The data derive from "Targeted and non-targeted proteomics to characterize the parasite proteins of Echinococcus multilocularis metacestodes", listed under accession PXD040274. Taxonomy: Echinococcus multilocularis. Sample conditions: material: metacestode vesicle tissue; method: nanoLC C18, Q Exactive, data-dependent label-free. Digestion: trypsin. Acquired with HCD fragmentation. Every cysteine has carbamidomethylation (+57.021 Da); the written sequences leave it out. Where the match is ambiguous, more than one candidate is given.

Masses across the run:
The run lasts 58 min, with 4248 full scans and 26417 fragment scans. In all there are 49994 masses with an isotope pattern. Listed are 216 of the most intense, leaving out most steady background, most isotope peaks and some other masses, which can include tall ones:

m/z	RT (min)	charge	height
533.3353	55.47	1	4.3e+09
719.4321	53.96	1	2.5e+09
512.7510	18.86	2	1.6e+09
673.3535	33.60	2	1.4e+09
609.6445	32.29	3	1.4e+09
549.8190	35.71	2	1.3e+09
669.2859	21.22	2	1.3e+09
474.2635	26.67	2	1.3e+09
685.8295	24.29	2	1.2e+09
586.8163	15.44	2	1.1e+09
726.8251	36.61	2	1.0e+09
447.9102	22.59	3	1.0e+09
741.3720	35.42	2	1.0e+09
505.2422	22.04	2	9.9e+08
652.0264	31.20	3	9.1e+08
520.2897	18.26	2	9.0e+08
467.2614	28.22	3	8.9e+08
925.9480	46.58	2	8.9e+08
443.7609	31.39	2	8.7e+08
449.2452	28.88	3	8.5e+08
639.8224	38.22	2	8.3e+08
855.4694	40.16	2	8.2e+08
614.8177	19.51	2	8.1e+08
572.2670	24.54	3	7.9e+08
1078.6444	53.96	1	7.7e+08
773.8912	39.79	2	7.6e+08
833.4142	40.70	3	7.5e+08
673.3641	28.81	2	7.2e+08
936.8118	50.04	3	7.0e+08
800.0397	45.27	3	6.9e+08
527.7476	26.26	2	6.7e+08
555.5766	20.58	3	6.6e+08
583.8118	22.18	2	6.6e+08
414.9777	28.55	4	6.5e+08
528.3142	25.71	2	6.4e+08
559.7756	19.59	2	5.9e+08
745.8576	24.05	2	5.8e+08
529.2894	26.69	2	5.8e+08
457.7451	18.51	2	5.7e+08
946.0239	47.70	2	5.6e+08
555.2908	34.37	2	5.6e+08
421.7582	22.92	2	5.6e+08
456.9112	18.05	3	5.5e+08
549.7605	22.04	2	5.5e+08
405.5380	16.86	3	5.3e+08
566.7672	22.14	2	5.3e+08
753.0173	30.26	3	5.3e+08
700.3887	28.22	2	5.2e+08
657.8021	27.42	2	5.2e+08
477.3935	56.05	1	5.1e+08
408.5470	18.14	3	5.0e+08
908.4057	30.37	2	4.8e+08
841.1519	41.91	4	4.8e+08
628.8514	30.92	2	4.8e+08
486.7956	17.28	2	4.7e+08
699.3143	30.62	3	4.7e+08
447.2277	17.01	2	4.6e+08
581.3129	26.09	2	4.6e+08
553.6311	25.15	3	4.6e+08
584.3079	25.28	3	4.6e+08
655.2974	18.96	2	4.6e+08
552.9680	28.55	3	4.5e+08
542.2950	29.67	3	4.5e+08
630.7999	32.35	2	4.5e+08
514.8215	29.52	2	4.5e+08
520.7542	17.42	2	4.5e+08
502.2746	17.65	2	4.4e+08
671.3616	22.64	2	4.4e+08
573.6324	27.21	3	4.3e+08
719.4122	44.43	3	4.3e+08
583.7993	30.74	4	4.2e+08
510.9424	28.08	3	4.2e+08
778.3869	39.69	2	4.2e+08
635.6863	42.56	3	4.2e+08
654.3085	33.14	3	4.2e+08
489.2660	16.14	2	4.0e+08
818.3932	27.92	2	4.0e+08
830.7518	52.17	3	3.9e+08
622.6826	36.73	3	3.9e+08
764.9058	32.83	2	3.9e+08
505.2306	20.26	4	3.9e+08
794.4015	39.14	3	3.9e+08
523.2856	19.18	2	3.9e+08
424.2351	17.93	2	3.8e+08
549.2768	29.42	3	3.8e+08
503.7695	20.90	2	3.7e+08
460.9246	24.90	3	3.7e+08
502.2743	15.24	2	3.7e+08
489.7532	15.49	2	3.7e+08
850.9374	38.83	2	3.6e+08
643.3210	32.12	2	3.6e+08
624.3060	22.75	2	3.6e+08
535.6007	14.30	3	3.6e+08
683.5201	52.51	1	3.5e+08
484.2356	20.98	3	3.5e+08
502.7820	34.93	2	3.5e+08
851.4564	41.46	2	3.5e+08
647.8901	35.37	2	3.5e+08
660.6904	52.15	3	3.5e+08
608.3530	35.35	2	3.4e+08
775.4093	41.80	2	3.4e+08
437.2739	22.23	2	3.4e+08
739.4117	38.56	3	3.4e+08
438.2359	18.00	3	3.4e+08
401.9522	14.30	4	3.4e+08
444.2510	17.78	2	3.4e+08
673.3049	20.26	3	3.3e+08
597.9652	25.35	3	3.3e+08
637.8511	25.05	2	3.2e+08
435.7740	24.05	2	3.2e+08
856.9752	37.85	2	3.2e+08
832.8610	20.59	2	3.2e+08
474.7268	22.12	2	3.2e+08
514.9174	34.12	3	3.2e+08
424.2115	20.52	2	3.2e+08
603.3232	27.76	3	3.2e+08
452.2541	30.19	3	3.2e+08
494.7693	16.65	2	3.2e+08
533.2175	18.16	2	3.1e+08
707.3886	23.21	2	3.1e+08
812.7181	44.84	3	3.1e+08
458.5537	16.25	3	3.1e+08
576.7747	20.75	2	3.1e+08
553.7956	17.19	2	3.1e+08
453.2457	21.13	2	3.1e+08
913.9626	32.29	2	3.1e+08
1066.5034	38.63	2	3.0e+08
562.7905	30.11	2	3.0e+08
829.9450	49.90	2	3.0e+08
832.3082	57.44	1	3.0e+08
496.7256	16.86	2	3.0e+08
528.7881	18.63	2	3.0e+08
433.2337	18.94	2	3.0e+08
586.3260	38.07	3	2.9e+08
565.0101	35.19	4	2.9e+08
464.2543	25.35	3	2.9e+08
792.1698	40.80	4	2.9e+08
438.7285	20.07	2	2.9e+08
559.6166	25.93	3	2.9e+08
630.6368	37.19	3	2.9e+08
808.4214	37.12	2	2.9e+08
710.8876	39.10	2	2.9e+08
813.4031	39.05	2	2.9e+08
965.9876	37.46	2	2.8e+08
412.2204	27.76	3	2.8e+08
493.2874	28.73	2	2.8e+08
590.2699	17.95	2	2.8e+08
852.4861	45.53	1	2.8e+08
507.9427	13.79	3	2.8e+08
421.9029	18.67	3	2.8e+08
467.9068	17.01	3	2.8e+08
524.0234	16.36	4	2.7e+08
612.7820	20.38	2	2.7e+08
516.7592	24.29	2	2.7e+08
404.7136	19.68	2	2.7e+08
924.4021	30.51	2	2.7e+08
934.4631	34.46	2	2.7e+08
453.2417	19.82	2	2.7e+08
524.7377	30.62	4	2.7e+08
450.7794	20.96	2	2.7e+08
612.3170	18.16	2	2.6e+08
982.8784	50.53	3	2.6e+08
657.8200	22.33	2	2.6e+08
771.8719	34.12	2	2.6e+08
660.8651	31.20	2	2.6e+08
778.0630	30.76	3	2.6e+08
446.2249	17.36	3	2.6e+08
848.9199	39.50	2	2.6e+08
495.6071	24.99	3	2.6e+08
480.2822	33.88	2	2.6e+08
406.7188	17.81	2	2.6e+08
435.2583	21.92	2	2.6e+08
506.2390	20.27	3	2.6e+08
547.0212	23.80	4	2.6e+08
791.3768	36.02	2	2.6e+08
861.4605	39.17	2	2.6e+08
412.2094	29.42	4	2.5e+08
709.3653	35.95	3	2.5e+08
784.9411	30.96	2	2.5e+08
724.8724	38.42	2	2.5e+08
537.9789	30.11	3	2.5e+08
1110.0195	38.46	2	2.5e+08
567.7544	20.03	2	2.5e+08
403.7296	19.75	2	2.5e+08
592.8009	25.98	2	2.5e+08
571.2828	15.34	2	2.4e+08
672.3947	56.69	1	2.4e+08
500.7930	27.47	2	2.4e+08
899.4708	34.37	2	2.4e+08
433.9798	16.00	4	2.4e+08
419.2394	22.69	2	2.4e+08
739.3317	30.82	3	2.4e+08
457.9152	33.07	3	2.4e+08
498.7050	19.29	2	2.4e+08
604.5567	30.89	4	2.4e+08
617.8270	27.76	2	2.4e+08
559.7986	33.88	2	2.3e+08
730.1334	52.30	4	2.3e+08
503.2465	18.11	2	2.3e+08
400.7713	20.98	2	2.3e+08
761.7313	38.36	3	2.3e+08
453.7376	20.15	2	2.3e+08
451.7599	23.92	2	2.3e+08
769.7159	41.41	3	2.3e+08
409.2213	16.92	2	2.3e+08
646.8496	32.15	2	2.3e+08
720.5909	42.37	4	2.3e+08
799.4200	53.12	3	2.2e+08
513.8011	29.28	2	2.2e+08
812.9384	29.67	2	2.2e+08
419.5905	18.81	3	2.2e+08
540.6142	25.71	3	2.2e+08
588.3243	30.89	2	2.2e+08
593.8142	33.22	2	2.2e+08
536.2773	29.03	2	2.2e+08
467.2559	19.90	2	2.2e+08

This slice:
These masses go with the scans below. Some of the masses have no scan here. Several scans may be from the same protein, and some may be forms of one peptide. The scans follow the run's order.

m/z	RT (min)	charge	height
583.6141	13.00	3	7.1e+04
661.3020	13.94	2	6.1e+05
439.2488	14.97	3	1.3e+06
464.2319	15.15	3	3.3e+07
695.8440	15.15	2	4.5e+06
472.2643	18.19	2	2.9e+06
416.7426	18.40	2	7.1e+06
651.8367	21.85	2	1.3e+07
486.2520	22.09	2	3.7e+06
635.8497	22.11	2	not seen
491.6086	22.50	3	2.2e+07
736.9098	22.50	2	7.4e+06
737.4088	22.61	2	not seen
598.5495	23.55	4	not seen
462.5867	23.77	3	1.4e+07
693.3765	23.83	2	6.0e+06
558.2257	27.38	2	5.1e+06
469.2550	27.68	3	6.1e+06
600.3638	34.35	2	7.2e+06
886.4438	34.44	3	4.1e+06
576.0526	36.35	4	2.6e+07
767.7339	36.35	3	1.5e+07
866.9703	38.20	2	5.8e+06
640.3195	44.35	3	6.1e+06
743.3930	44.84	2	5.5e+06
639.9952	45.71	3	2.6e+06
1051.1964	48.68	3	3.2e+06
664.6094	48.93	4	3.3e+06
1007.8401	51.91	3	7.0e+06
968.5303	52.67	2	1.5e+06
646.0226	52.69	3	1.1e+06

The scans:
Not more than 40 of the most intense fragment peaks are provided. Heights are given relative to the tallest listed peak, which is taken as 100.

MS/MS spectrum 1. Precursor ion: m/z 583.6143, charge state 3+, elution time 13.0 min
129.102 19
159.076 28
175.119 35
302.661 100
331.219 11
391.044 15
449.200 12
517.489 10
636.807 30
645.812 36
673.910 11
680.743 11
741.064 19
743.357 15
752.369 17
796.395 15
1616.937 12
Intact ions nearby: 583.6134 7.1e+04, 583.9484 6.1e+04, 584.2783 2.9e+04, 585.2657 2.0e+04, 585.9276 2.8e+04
Peak assignments: 175.119 (y1) | 331.219 (y2) | 645.812 (y11(2+)) | 752.369 (y14(2+)) | 159.076 (b2) | 636.807 (y11-18(2+)) | 743.357 (y14-18(2+))
Call: TGSGGVASESEANRDRR
Assignment confidence: strong
Alternatives: n/a
Source protein: Splicing factor 3a subunit 2 (EmuJ_000414400, A0A068Y433)

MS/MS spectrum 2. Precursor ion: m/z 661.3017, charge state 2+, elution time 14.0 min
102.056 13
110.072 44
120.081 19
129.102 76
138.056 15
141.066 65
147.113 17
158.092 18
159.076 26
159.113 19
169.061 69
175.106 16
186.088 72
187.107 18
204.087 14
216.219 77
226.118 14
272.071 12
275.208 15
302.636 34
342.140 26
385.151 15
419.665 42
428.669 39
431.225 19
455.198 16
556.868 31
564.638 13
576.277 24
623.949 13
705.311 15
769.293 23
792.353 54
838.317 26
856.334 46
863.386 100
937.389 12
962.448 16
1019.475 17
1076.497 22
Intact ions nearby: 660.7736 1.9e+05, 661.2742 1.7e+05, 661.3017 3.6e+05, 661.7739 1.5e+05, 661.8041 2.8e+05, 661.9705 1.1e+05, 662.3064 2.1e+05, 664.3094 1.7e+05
Peak assignments: 576.277 (y5) | 705.311 (y6) | 792.353 (y7) | 863.386 (y8) | 962.448 (y9) | 1019.475 (y10) | 1076.497 (y11) | 159.076 (b2) | 158.092 (y1-17) | 141.066 (b2-18) | 342.140 (b5-18) | 102.056 (Imm-E)
Call: TGSGGVASESEANR
Assignment confidence: very strong
Alternatives: n/a
Source protein: Splicing factor 3a subunit 2 (EmuJ_000414400, A0A068Y433)

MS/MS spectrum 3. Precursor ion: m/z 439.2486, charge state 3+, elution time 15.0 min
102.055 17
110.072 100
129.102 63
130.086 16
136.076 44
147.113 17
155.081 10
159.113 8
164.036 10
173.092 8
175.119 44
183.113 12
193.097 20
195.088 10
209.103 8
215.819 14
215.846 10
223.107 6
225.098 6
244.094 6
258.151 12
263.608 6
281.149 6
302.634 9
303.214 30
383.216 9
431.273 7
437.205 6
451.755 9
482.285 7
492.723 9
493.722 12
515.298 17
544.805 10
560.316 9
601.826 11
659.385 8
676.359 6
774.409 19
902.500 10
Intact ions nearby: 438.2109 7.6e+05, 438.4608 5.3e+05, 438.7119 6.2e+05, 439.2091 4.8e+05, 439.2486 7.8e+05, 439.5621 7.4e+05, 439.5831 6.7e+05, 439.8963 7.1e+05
Peak assignments: 175.119 (y1) | 303.214 (y2) | 431.273 (y3) | 560.316 (y4) | 659.385 (y5) | 774.409 (y6) | 902.500 (y7) | 451.755 (y7(2+)) | 544.805 (y9(2+)) | 601.826 (y10(2+)) | 102.055 (Imm-E)
Call: LNSVKDVEQKR
Assignment confidence: very strong
Alternatives: n/a
Source protein: ATP binding cassette sub family E (EmuJ_001052900, A0A068YE03)

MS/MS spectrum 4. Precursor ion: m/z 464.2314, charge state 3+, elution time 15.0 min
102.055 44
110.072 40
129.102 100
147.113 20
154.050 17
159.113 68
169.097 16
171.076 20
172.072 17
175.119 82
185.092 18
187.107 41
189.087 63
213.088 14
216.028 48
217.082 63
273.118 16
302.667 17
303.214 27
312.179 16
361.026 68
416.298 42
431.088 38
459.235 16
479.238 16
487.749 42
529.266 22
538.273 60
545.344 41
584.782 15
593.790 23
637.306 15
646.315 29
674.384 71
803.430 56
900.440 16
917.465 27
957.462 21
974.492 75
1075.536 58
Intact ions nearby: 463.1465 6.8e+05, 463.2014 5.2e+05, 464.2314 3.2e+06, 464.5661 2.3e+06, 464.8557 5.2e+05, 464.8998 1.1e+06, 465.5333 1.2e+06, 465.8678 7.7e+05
Peak assignments: 175.119 (y1) | 303.214 (y2) | 416.298 (y3) | 545.344 (y4) | 674.384 (y5) | 803.430 (y6) | 917.465 (y7) | 459.235 (y7(2+)) | 974.492 (y8) | 487.749 (y8(2+)) | 1075.536 (y9) | 538.273 (y9(2+)) | 646.315 (y11(2+)) | 187.107 (b2) | 900.440 (y7-17) | 957.462 (y8-17) | 479.238 (y8-17(2+)) | 529.266 (y9-18(2+)) | 593.790 (y10-18(2+)) | 637.306 (y11-18(2+)) | 169.097 (b2-18) | 159.113 (a2) | 172.072 (internal GN) | 189.087 (internal SE-28) | 217.082 (internal SE) | 273.118 (internal TGN) | 102.055 (Imm-E)
Call: VSETGNEEEIKR
Assignment confidence: very strong
Alternatives: n/a
Source protein: ATP binding cassette sub family E (EmuJ_001052900, A0A068YE03)

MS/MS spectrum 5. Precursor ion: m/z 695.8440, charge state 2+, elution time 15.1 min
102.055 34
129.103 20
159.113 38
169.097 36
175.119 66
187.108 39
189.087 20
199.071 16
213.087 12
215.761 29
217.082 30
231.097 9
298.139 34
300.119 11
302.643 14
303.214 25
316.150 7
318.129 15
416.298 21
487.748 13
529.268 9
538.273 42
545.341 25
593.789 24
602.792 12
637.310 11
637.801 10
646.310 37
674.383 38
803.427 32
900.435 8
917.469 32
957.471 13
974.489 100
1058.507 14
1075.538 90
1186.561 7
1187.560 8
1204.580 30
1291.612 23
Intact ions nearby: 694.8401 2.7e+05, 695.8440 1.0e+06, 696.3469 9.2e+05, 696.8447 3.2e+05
Same neutral mass as scan 4, at another charge and at about the same time. Recurring here: that scan's y5, y6, y7, y8, y8(2+), y9, y9(2+) and y11(2+).
Peak assignments: 175.119 (y1) | 303.214 (y2) | 416.298 (y3) | 545.341 (y4) | 674.383 (y5) | 803.427 (y6) | 917.469 (y7) | 974.489 (y8) | 487.748 (y8(2+)) | 1075.538 (y9) | 538.273 (y9(2+)) | 1204.580 (y10) | 602.792 (y10(2+)) | 1291.612 (y11) | 646.310 (y11(2+)) | 187.108 (b2) | 316.150 (b3) | 900.435 (y7-17) | 957.471 (y8-17) | 1058.507 (y9-17) | 529.268 (y9-18(2+)) | 1186.561 (y10-18) | 1187.560 (y10-17) | 593.789 (y10-18(2+)) | 637.310 (y11-18(2+)) | 637.801 (y11-17(2+)) | 169.097 (b2-18) | 298.139 (b3-18) | 159.113 (a2) | 189.087 (internal SE-28) | 199.071 (internal SE-18) | 213.087 (internal ET-18) | 217.082 (internal SE) | 231.097 (internal ET) | 300.119 (internal SET-18) | 318.129 (internal SET) | 102.055 (Imm-E)
Call: VSETGNEEEIKR
Assignment confidence: very strong
Alternatives: n/a
Source protein: ATP binding cassette sub family E (EmuJ_001052900, A0A068YE03)

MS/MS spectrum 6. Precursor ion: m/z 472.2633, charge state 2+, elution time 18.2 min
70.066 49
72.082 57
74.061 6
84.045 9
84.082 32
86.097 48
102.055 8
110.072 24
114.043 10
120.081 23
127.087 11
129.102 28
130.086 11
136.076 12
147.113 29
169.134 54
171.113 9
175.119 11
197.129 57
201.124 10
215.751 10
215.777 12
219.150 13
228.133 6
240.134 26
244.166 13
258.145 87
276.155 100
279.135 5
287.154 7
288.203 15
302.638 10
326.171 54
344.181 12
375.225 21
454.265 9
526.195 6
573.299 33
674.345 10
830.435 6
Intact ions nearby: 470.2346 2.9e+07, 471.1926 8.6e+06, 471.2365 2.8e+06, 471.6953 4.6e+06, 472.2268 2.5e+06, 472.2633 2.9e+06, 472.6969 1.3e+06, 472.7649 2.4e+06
Peak assignments: 175.119 (y1) | 573.299 (y5) | 287.154 (y5(2+)) | 674.345 (y6) | 830.435 (y8) | 171.113 (b2) | 240.134 (internal GVT-18) | 258.145 (internal GVT) | 70.066 (Imm-P) | 72.082 (Imm-V) | 74.061 (Imm-T) | 84.045 (Imm-E-18) | 86.097 (Imm-L/I) | 102.055 (Imm-E)
Call: LGVTPAETR
Assignment confidence: very strong
Alternatives: n/a
Source protein: histone acetyltransferase (EmuJ_000223500, A0A087W190)

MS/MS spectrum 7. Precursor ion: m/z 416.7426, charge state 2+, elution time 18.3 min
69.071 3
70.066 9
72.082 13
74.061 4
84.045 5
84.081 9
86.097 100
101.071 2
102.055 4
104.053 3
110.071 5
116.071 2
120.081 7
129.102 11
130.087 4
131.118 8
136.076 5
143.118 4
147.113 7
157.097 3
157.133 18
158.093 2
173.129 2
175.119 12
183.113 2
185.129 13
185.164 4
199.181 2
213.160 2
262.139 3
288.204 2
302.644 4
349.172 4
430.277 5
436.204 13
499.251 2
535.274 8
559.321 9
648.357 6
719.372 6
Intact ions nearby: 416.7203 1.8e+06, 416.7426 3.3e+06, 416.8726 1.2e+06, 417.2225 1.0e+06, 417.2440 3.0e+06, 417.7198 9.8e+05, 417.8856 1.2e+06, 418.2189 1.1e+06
Peak assignments: 147.113 (y1) | 262.139 (y2) | 349.172 (y3) | 436.204 (y4) | 535.274 (y5) | 648.357 (y6) | 185.129 (b2) | 129.102 (y1-18) | 130.087 (y1-17) | 157.133 (a2) | 185.164 (internal IV-28) | 213.160 (internal IV) | 72.082 (Imm-V) | 84.081 (Imm-K-17) | 86.097 (Imm-L/I)
Call: IAIVSSDK
Assignment confidence: very strong
Alternatives: n/a
Source protein: ATP binding cassette sub family E (EmuJ_001052900, A0A068YE03)

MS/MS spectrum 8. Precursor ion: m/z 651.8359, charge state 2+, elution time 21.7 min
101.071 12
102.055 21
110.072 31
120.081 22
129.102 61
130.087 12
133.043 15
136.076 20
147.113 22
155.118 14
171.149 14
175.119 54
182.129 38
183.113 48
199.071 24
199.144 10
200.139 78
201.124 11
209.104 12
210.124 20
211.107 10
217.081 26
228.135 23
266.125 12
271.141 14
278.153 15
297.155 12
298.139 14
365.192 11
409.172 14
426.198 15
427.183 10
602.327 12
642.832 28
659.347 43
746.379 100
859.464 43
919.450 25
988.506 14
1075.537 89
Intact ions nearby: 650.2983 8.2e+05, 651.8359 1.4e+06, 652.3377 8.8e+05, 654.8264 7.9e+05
Peak assignments: 175.119 (y1) | 602.327 (y5) | 659.347 (y6) | 746.379 (y7) | 859.464 (y8) | 988.506 (y9) | 1075.537 (y10) | 228.135 (b2) | 210.124 (b2-18) | 211.107 (b2-17) | 297.155 (b3-18) | 298.139 (b3-17) | 426.198 (b4-18) | 427.183 (b4-17) | 101.071 (a1) | 200.139 (a2) | 642.832 (precursor-18(2+)) | 183.113 (internal LS-18) | 199.071 (internal SE-18) | 201.124 (internal LS) | 217.081 (internal SE) | 102.055 (Imm-E)
Call: QVSELSGGELQR
Assignment confidence: very strong
Alternatives: n/a
Source protein: ATP binding cassette sub family E (EmuJ_001052900, A0A068YE03)

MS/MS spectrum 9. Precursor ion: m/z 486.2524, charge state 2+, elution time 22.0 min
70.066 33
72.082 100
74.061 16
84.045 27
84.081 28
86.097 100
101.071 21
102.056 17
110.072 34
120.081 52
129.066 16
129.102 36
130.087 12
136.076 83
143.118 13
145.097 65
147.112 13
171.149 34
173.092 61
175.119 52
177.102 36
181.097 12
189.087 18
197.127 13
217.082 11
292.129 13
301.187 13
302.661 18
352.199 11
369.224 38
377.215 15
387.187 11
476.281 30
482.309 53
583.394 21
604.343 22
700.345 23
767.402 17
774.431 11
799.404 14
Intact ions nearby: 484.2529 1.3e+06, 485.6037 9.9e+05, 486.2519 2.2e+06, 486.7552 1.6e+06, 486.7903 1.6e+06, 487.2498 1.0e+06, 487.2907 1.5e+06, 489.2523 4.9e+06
Peak assignments: 175.119 (y1) | 377.215 (y3) | 476.281 (y4) | 604.343 (y5) | 767.402 (y6) | 177.102 (a2) | 72.082 (Imm-V) | 74.061 (Imm-T) | 84.045 (Imm-Q-17) | 101.071 (Imm-Q) | 120.081 (Imm-F) | 136.076 (Imm-Y)
Call: GFYQVTTR
Assignment confidence: very strong
Alternatives: n/a
Source protein: Lysosomal Pro X carboxypeptidase (EmuJ_001028800, A0A068YCS3)

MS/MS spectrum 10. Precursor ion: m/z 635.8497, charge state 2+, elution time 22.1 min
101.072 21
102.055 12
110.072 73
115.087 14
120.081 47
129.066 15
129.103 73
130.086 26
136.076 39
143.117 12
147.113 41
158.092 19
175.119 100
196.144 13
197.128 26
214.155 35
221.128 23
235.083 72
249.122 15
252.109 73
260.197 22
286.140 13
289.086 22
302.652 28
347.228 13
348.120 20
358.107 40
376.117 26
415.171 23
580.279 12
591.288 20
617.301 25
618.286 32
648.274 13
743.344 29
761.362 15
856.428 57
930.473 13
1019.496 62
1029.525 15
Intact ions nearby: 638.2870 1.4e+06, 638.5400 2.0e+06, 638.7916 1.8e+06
Peak assignments: 147.113 (y1) | 260.197 (y2) | 930.473 (y8) | 129.103 (y1-18) | 130.086 (y1-17) | 101.072 (a1) | 214.155 (a2) | 110.072 (Imm-H) | 120.081 (Imm-F)
Call: QIVNGTNHFLK
Assignment confidence: strong
Alternatives: n/a
Source protein: Cystatin B Stefin B (EmuJ_000159200, A0A087VZV0)

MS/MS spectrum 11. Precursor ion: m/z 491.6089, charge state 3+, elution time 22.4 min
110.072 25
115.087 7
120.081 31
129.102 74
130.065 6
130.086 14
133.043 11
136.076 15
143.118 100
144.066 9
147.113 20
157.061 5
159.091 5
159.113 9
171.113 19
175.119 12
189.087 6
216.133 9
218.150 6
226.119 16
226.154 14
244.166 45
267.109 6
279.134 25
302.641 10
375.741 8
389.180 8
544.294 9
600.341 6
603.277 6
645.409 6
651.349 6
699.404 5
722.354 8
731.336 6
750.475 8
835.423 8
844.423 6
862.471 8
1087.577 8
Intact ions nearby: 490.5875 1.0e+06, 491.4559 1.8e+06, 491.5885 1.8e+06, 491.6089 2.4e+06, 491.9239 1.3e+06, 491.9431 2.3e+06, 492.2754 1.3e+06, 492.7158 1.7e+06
Peak assignments: 147.113 (y1) | 244.166 (y2) | 600.341 (y5) | 699.404 (y6) | 862.471 (y7) | 1087.577 (y9) | 544.294 (y9(2+)) | 171.113 (b2) | 129.102 (y1-18) | 130.086 (y1-17) | 226.154 (y2-18) | 143.118 (a2) | 216.133 (internal SK) | 226.119 (internal PQ) | 389.180 (internal PQY) | 603.277 (internal PQYVD) | 731.336 (internal PQYVDQ) | 136.076 (Imm-Y)
Call: AVSKPQYVDQIPK
Assignment confidence: very strong
Alternatives: n/a
Source protein: ATP binding cassette sub family E (EmuJ_001052900, A0A068YE03)

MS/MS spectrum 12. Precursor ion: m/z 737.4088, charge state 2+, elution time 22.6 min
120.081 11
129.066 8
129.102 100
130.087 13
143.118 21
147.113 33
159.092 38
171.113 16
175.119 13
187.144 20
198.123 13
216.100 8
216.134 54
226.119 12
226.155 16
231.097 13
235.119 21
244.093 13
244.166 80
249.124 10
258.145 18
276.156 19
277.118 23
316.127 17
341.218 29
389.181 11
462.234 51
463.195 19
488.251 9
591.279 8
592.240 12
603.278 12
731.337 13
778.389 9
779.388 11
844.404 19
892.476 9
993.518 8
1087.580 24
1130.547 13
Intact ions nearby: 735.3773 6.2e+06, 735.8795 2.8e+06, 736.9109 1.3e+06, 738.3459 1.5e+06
Peak assignments: 147.113 (y1) | 244.166 (y2) | 1087.580 (y9) | 171.113 (b2) | 258.145 (b3) | 129.102 (y1-18) | 130.087 (y1-17) | 226.155 (y2-18) | 143.118 (a2) | 389.181 (internal PQY) | 488.251 (internal PQYV) | 603.278 (internal PQYVD) | 731.337 (internal PQYVDQ)
Call: AVSKPQYVDQIPK picked at isotope +1
Assignment confidence: moderate
Alternatives: n/a
Source protein: ATP binding cassette sub family E (EmuJ_001052900, A0A068YE03), if the peptide is right

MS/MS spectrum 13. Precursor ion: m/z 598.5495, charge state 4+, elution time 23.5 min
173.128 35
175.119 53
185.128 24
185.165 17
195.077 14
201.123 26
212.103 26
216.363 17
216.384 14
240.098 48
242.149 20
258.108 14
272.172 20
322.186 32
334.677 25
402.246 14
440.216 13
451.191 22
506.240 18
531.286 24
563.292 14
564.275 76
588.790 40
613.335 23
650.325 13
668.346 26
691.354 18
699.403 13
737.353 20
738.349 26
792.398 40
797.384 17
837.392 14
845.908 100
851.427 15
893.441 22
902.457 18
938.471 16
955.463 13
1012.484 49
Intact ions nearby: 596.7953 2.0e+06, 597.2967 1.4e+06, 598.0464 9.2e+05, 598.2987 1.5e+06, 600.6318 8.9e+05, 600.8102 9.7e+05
Peak assignments: 175.119 (y1) | 402.246 (y3) | 531.286 (y4) | 668.346 (y5) | 334.677 (y5(2+)) | 797.384 (y13(2+)) | 845.908 (y14(2+)) | 564.275 (y14(3+)) | 902.457 (y15(2+)) | 258.108 (b2) | 837.392 (y14-17(2+)) | 893.441 (y15-18(2+)) | 240.098 (b2-18) | 737.353 (b13-18(2+)) | 173.128 (internal TV-28) | 201.123 (internal TV)
Call: EQQTVIPGHREESMVHELNR picked at isotope +2
Assignment confidence: strong
Alternatives: n/a
Source protein: Transport protein Sec61 alpha subunit (EmuJ_000793000, A0A068YDE8)

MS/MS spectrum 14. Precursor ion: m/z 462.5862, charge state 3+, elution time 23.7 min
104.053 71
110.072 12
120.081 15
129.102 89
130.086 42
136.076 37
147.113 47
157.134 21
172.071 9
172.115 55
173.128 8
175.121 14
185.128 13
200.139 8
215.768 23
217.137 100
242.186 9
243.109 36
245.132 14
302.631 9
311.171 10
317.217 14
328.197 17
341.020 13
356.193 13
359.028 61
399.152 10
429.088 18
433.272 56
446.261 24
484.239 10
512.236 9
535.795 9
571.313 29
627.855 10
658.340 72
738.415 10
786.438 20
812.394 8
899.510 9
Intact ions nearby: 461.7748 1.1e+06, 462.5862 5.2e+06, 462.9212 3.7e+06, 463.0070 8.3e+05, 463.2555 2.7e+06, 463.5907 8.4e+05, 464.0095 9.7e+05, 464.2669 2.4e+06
Peak assignments: 147.113 (y1) | 317.217 (y3) | 446.261 (y4) | 658.340 (y6) | 786.438 (y7) | 535.795 (y10(2+)) | 571.313 (y11(2+)) | 627.855 (y12(2+)) | 245.132 (b2) | 129.102 (y1-18) | 130.086 (y1-17) | 242.186 (y2-18) | 356.193 (b7-17(2+)) | 217.137 (a2) | 157.134 (internal LA-28) | 172.071 (internal GN) | 185.128 (internal LA) | 243.109 (internal AGN) | 399.152 (internal PDEG) | 512.236 (internal PDEGI) | 104.053 (Imm-M)
Call: MLAGNLKPDEGIK
Assignment confidence: very strong
Alternatives: n/a
Source protein: ATP binding cassette sub family E (EmuJ_001052900, A0A068YE03)

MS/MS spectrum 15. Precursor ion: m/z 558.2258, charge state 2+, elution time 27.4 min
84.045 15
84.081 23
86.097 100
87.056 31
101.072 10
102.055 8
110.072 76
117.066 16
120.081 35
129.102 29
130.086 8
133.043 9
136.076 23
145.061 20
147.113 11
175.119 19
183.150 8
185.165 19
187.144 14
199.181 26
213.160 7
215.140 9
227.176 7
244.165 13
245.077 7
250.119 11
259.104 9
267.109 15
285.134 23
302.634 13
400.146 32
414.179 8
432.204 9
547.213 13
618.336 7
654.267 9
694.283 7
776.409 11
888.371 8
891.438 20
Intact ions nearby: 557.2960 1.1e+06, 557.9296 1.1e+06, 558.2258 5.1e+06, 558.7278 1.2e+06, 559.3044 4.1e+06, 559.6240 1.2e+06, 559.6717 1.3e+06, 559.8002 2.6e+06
Peak assignments: 400.146 (y3) | 547.213 (y4) | 694.283 (y5) | 145.061 (b2) | 259.104 (b3) | 245.077 (y2-18) | 117.066 (a2) | 414.179 (internal FHE) | 432.204 (internal FFH) | 84.045 (Imm-E-18) | 87.056 (Imm-N) | 102.055 (Imm-E) | 110.072 (Imm-H) | 120.081 (Imm-F) | 136.076 (Imm-Y)
Call: SGNYFFHED
Assignment confidence: very strong
Alternatives: n/a
Source protein: ATP binding cassette sub family E (EmuJ_001052900, A0A068YE03)

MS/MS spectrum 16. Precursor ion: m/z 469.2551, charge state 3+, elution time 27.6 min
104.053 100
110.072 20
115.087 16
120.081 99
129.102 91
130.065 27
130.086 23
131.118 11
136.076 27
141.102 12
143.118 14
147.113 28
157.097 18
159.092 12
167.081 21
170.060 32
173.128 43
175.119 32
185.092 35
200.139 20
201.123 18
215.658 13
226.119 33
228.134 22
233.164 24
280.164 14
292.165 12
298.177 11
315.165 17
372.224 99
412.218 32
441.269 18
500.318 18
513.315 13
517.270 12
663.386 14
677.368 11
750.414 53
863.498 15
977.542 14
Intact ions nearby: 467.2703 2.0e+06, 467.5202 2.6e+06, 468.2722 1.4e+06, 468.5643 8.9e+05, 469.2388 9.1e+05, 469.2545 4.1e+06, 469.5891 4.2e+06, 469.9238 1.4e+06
Peak assignments: 147.113 (y1) | 372.224 (y3) | 500.318 (y4) | 663.386 (y5) | 750.414 (y6) | 863.498 (y7) | 977.542 (y8) | 129.102 (y1-18) | 130.086 (y1-17) | 280.164 (internal PSL-18) | 298.177 (internal PSL) | 315.165 (internal SLN) | 412.218 (internal PSLN) | 104.053 (Imm-M) | 136.076 (Imm-Y)
Call: MPSLNISYKPQK
Assignment confidence: very strong
Alternatives: n/a
Source protein: ATP binding cassette sub family E (EmuJ_001052900, A0A068YE03)

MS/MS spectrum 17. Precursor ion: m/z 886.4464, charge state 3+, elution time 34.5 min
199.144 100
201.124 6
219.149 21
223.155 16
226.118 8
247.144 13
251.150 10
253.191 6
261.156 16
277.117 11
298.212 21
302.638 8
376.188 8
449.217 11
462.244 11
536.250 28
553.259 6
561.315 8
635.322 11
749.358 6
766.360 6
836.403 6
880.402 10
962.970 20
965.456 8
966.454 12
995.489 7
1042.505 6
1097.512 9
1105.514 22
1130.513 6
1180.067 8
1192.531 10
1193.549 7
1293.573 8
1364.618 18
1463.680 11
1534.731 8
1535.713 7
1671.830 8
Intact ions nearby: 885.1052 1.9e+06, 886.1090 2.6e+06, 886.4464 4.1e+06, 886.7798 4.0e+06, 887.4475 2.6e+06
Peak assignments: 261.156 (y2) | 449.217 (y4) | 536.250 (y5) | 635.322 (y6) | 766.360 (y7) | 880.402 (y8) | 1105.514 (y10) | 553.259 (y10(2+)) | 1364.618 (y13) | 1534.731 (y15) | 836.403 (y16(2+)) | 962.970 (y19(2+)) | 1180.067 (y23(2+)) | 199.144 (b2) | 298.212 (b3) | 1097.512 (y22-18(2+)) | 219.149 (internal VF-28) | 226.118 (internal PQ) | 247.144 (internal VF) | 277.117 (internal FE) | 376.188 (internal VFE) | 462.244 (internal PGVHA) | 561.315 (internal PGVHAV)
Call: VVVFEGTPGVHAVATSPQNMVSGMNK picked at isotope +1
Assignment confidence: very strong
Alternatives: n/a
Source protein: ATP binding cassette sub family E (EmuJ_001052900, A0A068YE03)

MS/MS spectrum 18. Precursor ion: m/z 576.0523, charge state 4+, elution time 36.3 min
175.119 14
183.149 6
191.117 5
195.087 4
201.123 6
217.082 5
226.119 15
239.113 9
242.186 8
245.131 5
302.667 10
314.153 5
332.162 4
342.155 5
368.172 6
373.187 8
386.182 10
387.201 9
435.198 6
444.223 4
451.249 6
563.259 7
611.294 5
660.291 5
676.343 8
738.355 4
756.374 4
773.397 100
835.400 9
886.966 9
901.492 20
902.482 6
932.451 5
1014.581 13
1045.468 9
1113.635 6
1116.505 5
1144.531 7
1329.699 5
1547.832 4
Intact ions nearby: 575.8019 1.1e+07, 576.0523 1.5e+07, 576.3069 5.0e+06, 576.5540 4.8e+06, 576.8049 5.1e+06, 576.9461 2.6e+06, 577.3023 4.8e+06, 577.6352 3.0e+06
Peak assignments: 175.119 (y1) | 435.198 (y3) | 563.259 (y4) | 676.343 (y5) | 773.397 (y6) | 387.201 (y6(2+)) | 901.492 (y7) | 451.249 (y7(2+)) | 1014.581 (y8) | 1113.635 (y9) | 1329.699 (y11) | 1547.832 (y13) | 886.966 (y15(2+)) | 756.374 (y6-17) | 373.187 (b4-18) | 217.082 (internal TD) | 226.119 (internal PQ) | 239.113 (internal TH) | 242.186 (internal LK) | 368.172 (internal FTH-18) | 386.182 (internal FTH) | 444.223 (internal PQFA)
Call: AAFTHPQFATDVLKPLQMER picked at isotope +1
Assignment confidence: very strong
Alternatives: n/a
Source protein: ATP binding cassette sub family E (EmuJ_001052900, A0A068YE03)

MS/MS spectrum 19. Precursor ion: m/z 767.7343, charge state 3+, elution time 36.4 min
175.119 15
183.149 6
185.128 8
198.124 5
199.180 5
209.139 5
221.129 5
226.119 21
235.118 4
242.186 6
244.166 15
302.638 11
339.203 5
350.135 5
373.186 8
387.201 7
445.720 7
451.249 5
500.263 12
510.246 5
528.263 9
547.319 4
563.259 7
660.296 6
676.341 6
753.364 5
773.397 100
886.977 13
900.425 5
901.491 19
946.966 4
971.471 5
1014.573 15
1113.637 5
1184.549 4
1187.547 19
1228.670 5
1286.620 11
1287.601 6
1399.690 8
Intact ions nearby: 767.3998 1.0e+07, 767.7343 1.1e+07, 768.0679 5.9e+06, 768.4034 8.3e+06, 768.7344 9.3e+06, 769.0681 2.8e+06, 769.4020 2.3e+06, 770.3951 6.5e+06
Peak assignments: 175.119 (y1) | 563.259 (y4) | 676.341 (y5) | 773.397 (y6) | 387.201 (y6(2+)) | 901.491 (y7) | 451.249 (y7(2+)) | 1014.573 (y8) | 1113.637 (y9) | 1228.670 (y10) | 886.977 (y15(2+)) | 528.263 (b5) | 753.364 (b7) | 900.425 (b8) | 971.471 (b9) | 1187.547 (b11) | 1286.620 (b12) | 1399.690 (b13) | 373.186 (b4-18) | 510.246 (b5-18) | 500.263 (a5) | 198.124 (internal PQ-28) | 226.119 (internal PQ) | 235.118 (internal HP) | 242.186 (internal LK) | 339.203 (internal PLQ) | 660.296 (internal PQFATD)
Call: AAFTHPQFATDVLKPLQMER picked at isotope +1
Assignment confidence: very strong
Alternatives: n/a
Source protein: ATP binding cassette sub family E (EmuJ_001052900, A0A068YE03)

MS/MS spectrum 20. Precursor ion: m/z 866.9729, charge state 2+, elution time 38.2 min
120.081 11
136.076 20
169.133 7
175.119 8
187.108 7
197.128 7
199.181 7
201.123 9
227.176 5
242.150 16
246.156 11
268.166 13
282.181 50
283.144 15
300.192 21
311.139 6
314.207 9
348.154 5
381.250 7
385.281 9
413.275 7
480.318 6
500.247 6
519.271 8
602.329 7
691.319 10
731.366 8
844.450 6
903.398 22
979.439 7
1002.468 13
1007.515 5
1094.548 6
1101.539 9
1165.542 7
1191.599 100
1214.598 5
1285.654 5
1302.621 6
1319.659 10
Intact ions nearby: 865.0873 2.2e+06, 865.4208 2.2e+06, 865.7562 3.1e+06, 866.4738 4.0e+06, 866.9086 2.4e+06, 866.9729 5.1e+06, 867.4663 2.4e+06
Peak assignments: none made
Call: unknown
Part of the spectrum fits: SYPVALVVPDGDALCR/2 at m/z 866.44, with 175.119 (y1) | 348.154 (b3) | 519.271 (y4) | 691.319 (y6) | 903.398 (y8) | 1002.468 (y9) | 1101.539 (y10) | 1285.654 (y12)

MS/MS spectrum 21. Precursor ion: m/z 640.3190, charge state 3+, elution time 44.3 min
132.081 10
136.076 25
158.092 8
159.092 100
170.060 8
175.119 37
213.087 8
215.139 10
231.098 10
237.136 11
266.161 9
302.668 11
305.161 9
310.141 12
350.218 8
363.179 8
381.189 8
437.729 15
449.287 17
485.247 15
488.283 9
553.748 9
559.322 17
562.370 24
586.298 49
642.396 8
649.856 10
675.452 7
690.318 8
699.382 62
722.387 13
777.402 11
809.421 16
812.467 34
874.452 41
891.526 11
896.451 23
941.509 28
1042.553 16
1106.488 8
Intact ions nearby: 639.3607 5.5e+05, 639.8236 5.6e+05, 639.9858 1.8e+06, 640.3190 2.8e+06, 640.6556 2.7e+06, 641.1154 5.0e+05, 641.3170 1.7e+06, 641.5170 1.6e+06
Peak assignments: 175.119 (y1) | 485.247 (y3) | 586.298 (y4) | 699.382 (y5) | 812.467 (y6) | 941.509 (y7) | 1042.553 (y8) | 266.161 (b2) | 381.189 (b3) | 690.318 (b6) | 1106.488 (b9) | 553.748 (b9(2+)) | 158.092 (y1-17) | 305.161 (y2-17) | 363.179 (b3-18) | 213.087 (internal DP) | 215.139 (internal LT) | 231.098 (internal TE) | 310.141 (internal DPP) | 136.076 (Imm-Y) | 159.092 (Imm-W)
Call: HKDPPDWTEILTYFR picked at isotope +1
Assignment confidence: very strong
Alternatives: n/a
Source protein: ATP binding cassette sub family E (EmuJ_001052900, A0A068YE03)

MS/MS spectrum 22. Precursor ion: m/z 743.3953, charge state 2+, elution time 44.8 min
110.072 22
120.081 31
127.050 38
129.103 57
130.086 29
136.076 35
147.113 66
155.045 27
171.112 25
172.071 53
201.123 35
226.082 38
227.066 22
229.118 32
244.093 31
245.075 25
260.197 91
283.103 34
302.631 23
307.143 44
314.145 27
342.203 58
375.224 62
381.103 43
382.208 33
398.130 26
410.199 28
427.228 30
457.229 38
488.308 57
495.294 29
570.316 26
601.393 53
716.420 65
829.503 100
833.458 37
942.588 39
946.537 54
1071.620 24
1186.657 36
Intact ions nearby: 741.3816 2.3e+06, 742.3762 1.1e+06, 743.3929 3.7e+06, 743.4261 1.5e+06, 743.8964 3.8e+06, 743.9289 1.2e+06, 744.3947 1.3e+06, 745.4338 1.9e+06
Peak assignments: 147.113 (y1) | 260.197 (y2) | 375.224 (y3) | 488.308 (y4) | 601.393 (y5) | 716.420 (y6) | 829.503 (y7) | 942.588 (y8) | 1186.657 (y10) | 172.071 (b2) | 129.103 (y1-18) | 130.086 (y1-17) | 155.045 (b2-17) | 283.103 (b3-17) | 398.130 (b4-17) | 201.123 (internal LD-28) | 227.066 (internal DE-18) | 229.118 (internal LD) | 244.093 (internal QD) | 245.075 (internal DE) | 342.203 (internal ILD) | 457.229 (internal DILD)
Call: GNQDEILDILDLK
Assignment confidence: very strong
Alternatives: n/a
Source protein: ATP binding cassette sub family E (EmuJ_001052900, A0A068YE03)

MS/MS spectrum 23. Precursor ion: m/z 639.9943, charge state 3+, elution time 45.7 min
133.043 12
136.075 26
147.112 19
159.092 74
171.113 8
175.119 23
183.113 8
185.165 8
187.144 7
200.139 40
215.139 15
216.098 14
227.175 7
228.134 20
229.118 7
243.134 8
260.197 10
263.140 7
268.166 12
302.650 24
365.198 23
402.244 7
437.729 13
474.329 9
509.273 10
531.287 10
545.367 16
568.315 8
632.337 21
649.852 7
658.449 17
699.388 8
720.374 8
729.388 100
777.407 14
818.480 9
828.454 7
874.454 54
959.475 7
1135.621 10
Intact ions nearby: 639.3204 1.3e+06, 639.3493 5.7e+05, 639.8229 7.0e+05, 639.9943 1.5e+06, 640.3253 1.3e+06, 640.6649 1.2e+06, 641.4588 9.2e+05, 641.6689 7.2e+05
Peak assignments: 175.119 (y1) | 402.244 (y3) | 531.287 (y4) | 632.337 (y5) | 729.388 (y6) | 365.198 (y6(2+)) | 828.454 (y7) | 959.475 (b9) | 509.273 (b5-18)
Call: EGINIFLDGMVPTENLR
Assignment confidence: strong
Alternatives: n/a
Source protein: ATP binding cassette sub family E (EmuJ_001052900, A0A068YE03)

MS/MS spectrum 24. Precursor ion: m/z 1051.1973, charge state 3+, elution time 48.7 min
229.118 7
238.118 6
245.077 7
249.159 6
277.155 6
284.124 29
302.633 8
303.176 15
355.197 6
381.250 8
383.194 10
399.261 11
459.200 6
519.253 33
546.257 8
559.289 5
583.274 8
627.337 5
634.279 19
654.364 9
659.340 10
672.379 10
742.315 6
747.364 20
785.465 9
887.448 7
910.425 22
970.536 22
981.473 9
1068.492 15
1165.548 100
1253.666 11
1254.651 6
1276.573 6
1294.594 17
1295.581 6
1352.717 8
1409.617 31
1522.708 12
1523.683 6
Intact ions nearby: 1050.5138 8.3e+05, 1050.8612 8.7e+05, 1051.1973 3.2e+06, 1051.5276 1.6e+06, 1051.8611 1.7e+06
Peak assignments: 303.176 (y2) | 519.253 (y4) | 634.279 (y5) | 747.364 (y6) | 910.425 (y7) | 981.473 (y8) | 1068.492 (y9) | 1165.548 (y10) | 583.274 (y10(2+)) | 1294.594 (y11) | 1409.617 (y12) | 1522.708 (y13) | 399.261 (b4) | 672.379 (b6) | 785.465 (b7) | 970.536 (b9) | 1253.666 (b12) | 1352.717 (b13) | 1276.573 (y11-18) | 381.250 (b4-18) | 654.364 (b6-18) | 229.118 (internal ID) | 245.077 (internal DE) | 249.159 (internal YL-28) | 277.155 (internal YL) | 284.124 (internal PAD) | 383.194 (internal PADV) | 459.200 (internal CLGQ) | 546.257 (internal PADVY) | 659.340 (internal PADVYL)
Call: LAITLCLGQPADVYLIDEPSAYLDSEQR picked at isotope +1
Assignment confidence: very strong
Alternatives: n/a
Source protein: ATP binding cassette sub family E (EmuJ_001052900, A0A068YE03)

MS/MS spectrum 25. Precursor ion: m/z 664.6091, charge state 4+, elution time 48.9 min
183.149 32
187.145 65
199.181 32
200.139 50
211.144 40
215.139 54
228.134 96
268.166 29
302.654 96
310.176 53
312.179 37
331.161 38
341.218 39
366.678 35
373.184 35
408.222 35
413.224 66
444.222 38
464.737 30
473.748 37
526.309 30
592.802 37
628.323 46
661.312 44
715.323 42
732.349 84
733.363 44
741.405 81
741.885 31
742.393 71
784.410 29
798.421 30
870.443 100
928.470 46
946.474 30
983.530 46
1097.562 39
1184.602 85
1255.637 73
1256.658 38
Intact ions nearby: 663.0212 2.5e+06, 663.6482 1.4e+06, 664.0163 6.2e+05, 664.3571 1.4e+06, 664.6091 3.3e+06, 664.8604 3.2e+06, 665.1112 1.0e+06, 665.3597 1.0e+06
Peak assignments: 312.179 (y2) | 413.224 (y3) | 526.309 (y4) | 741.405 (y6) | 870.443 (y7) | 983.530 (y8) | 1097.562 (y9) | 1184.602 (y10) | 592.802 (y10(2+)) | 1255.637 (y11) | 628.323 (y11(2+)) | 741.885 (y13(2+)) | 798.421 (y14(2+)) | 661.312 (b5) | 331.161 (b5(2+)) | 732.349 (b6) | 366.678 (b6(2+)) | 946.474 (b8) | 473.748 (b8(2+)) | 733.363 (y13-17(2+)) | 715.323 (b6-17) | 928.470 (b8-18) | 464.737 (b8-18(2+)) | 187.145 (internal IT-28) | 200.139 (internal IN-28) | 215.139 (internal IT) | 228.134 (internal IN) | 341.218 (internal IIN) | 373.184 (internal PFQ) | 444.222 (internal PFQA) | 742.393 (y13(2+)+i)
Call: KCPFQAITIINLASNLESQITHR picked at isotope +1
Assignment confidence: very strong
Alternatives: n/a
Source protein: ATP binding cassette sub family E (EmuJ_001052900, A0A068YE03)

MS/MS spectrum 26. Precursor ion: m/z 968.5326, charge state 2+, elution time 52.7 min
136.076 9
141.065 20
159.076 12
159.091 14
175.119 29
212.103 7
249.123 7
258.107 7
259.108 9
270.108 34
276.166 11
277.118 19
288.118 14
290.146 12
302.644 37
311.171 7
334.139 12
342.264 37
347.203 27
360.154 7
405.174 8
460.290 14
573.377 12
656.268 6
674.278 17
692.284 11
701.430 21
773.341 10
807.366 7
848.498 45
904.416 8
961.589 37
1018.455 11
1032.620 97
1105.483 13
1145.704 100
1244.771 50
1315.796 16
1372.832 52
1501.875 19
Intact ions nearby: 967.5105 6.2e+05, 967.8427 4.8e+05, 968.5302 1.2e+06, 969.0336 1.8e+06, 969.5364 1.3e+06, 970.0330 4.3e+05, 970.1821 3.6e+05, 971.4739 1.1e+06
Peak assignments: 175.119 (y1) | 276.166 (y2) | 347.203 (y3) | 460.290 (y4) | 573.377 (y5) | 701.430 (y6) | 848.498 (y7) | 961.589 (y8) | 1032.620 (y9) | 1145.704 (y10) | 1244.771 (y11) | 1372.832 (y13) | 1501.875 (y14) | 159.076 (b2) | 288.118 (b3) | 692.284 (b7) | 141.065 (b2-18) | 270.108 (b3-18) | 674.278 (b7-18) | 773.341 (b8-18) | 249.123 (internal EF-28) | 258.107 (internal EGA) | 259.108 (internal EF-18) | 277.118 (internal EF) | 334.139 (internal FEG) | 405.174 (internal FEGA)
Call: GTEFEGAVIALFQLLATR
Assignment confidence: very strong
Alternatives: n/a
Source protein: Transport protein Sec61 alpha subunit (EmuJ_000793000, A0A068YDE8)

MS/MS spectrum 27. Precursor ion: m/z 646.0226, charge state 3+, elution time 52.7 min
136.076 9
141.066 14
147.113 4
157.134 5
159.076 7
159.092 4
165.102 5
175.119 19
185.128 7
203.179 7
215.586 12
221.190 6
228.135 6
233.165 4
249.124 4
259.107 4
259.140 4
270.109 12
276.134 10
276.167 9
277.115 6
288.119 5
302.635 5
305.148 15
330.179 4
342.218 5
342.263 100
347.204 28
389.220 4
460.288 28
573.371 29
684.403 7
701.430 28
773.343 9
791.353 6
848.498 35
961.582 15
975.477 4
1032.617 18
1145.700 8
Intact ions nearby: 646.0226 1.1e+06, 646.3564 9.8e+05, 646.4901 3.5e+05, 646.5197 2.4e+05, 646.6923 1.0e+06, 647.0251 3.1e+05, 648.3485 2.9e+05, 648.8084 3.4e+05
The same neutral mass as scan 26, at another charge and at about the same time. Recurring here: scan 26's y3, y4, y5, y6, y7, y8, y9 and y10.
Peak assignments: 175.119 (y1) | 276.167 (y2) | 347.204 (y3) | 460.288 (y4) | 573.371 (y5) | 701.430 (y6) | 848.498 (y7) | 961.582 (y8) | 1032.617 (y9) | 1145.700 (y10) | 159.076 (b2) | 288.119 (b3) | 791.353 (b8) | 975.477 (b10) | 259.140 (y2-17) | 330.179 (y3-17) | 165.102 (y3-18(2+)) | 684.403 (y6-17) | 141.066 (b2-18) | 270.109 (b3-18) | 773.343 (b8-18) | 157.134 (internal IA-28) | 185.128 (internal IA) | 228.135 (internal GAV) | 276.134 (internal FQ) | 389.220 (internal LFQ)
Call: GTEFEGAVIALFQLLATR
Assignment confidence: very strong
Alternatives: n/a
Source protein: Transport protein Sec61 alpha subunit (EmuJ_000793000, A0A068YDE8)

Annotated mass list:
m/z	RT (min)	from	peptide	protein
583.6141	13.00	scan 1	TGSGGVASESEANRDRR	Splicing factor 3a subunit 2 (A0A068Y433)
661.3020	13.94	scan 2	TGSGGVASESEANR	Splicing factor 3a subunit 2 (A0A068Y433)
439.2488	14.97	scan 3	LNSVKDVEQKR	ATP binding cassette sub family E (A0A068YE03)
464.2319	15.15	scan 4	VSETGNEEEIKR	ATP binding cassette sub family E (A0A068YE03)
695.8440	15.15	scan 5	VSETGNEEEIKR	ATP binding cassette sub family E (A0A068YE03)
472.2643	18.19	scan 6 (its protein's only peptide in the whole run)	LGVTPAETR	histone acetyltransferase (A0A087W190) (rests on one peptide)
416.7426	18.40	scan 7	IAIVSSDK	ATP binding cassette sub family E (A0A068YE03)
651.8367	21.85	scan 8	QVSELSGGELQR	ATP binding cassette sub family E (A0A068YE03)
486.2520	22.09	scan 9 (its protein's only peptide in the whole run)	GFYQVTTR	Lysosomal Pro X carboxypeptidase (A0A068YCS3) (rests on one peptide)
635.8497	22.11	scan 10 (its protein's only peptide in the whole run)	QIVNGTNHFLK	Cystatin B Stefin B (A0A087VZV0) (rests on one peptide)
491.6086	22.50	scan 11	AVSKPQYVDQIPK	ATP binding cassette sub family E (A0A068YE03)
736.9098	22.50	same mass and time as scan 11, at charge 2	AVSKPQYVDQIPK	ATP binding cassette sub family E (A0A068YE03)
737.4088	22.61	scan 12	AVSKPQYVDQIPK picked at isotope +1 (uncertain)	ATP binding cassette sub family E (A0A068YE03), if the peptide is right
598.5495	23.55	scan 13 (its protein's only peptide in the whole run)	EQQTVIPGHREESMVHELNR picked at isotope +2	Transport protein Sec61 alpha subunit (A0A068YDE8) (rests on one peptide)
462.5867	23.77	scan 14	MLAGNLKPDEGIK	ATP binding cassette sub family E (A0A068YE03)
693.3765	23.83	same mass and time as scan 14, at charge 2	MLAGNLKPDEGIK	ATP binding cassette sub family E (A0A068YE03)
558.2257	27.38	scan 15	SGNYFFHED	ATP binding cassette sub family E (A0A068YE03)
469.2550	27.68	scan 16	MPSLNISYKPQK	ATP binding cassette sub family E (A0A068YE03)
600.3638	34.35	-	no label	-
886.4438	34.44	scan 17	VVVFEGTPGVHAVATSPQNMVSGMNK picked at isotope +1	ATP binding cassette sub family E (A0A068YE03)
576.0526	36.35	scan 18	AAFTHPQFATDVLKPLQMER picked at isotope +1	ATP binding cassette sub family E (A0A068YE03)
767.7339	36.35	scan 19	AAFTHPQFATDVLKPLQMER picked at isotope +1	ATP binding cassette sub family E (A0A068YE03)
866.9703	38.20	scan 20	no label	-
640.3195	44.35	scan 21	HKDPPDWTEILTYFR picked at isotope +1	ATP binding cassette sub family E (A0A068YE03)
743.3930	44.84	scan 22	GNQDEILDILDLK	ATP binding cassette sub family E (A0A068YE03)
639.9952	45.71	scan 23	EGINIFLDGMVPTENLR	ATP binding cassette sub family E (A0A068YE03)
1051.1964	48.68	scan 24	LAITLCLGQPADVYLIDEPSAYLDSEQR picked at isotope +1	ATP binding cassette sub family E (A0A068YE03)
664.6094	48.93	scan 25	KCPFQAITIINLASNLESQITHR picked at isotope +1	ATP binding cassette sub family E (A0A068YE03)
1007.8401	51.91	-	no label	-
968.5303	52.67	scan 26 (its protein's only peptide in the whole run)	GTEFEGAVIALFQLLATR	Transport protein Sec61 alpha subunit (A0A068YDE8) (rests on one peptide)
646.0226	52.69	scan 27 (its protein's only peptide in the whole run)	GTEFEGAVIALFQLLATR	Transport protein Sec61 alpha subunit (A0A068YDE8) (rests on one peptide)

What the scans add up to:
- Scans 1 and 2: 2 peptides of Splicing factor 3a subunit 2 (EmuJ_000414400, A0A068Y433). These scans cover residues 11-27 of its 340 residues.
- Scans 3, 4, 5, 7, 8, 11, 14, 15, 16, 17, 18, 19, 21, 22, 23, 24 and 25: 15 peptides of ATP binding cassette sub family E (EmuJ_001052900, A0A068YE03). These scans cover residues 13-20, 69-91, 139-153, 171-183, 200-212, 218-229, 312-328, 338-349, 396-420, 439-458, 475-502, 537-562 and 585-604 of its 604 residues. Scan 12 may belong here too.
- Scans 13, 26 and 27: 2 peptides of Transport protein Sec61 alpha subunit (EmuJ_000793000, A0A068YDE8). These scans cover residues 236-253 and 424-443 of its 505 residues.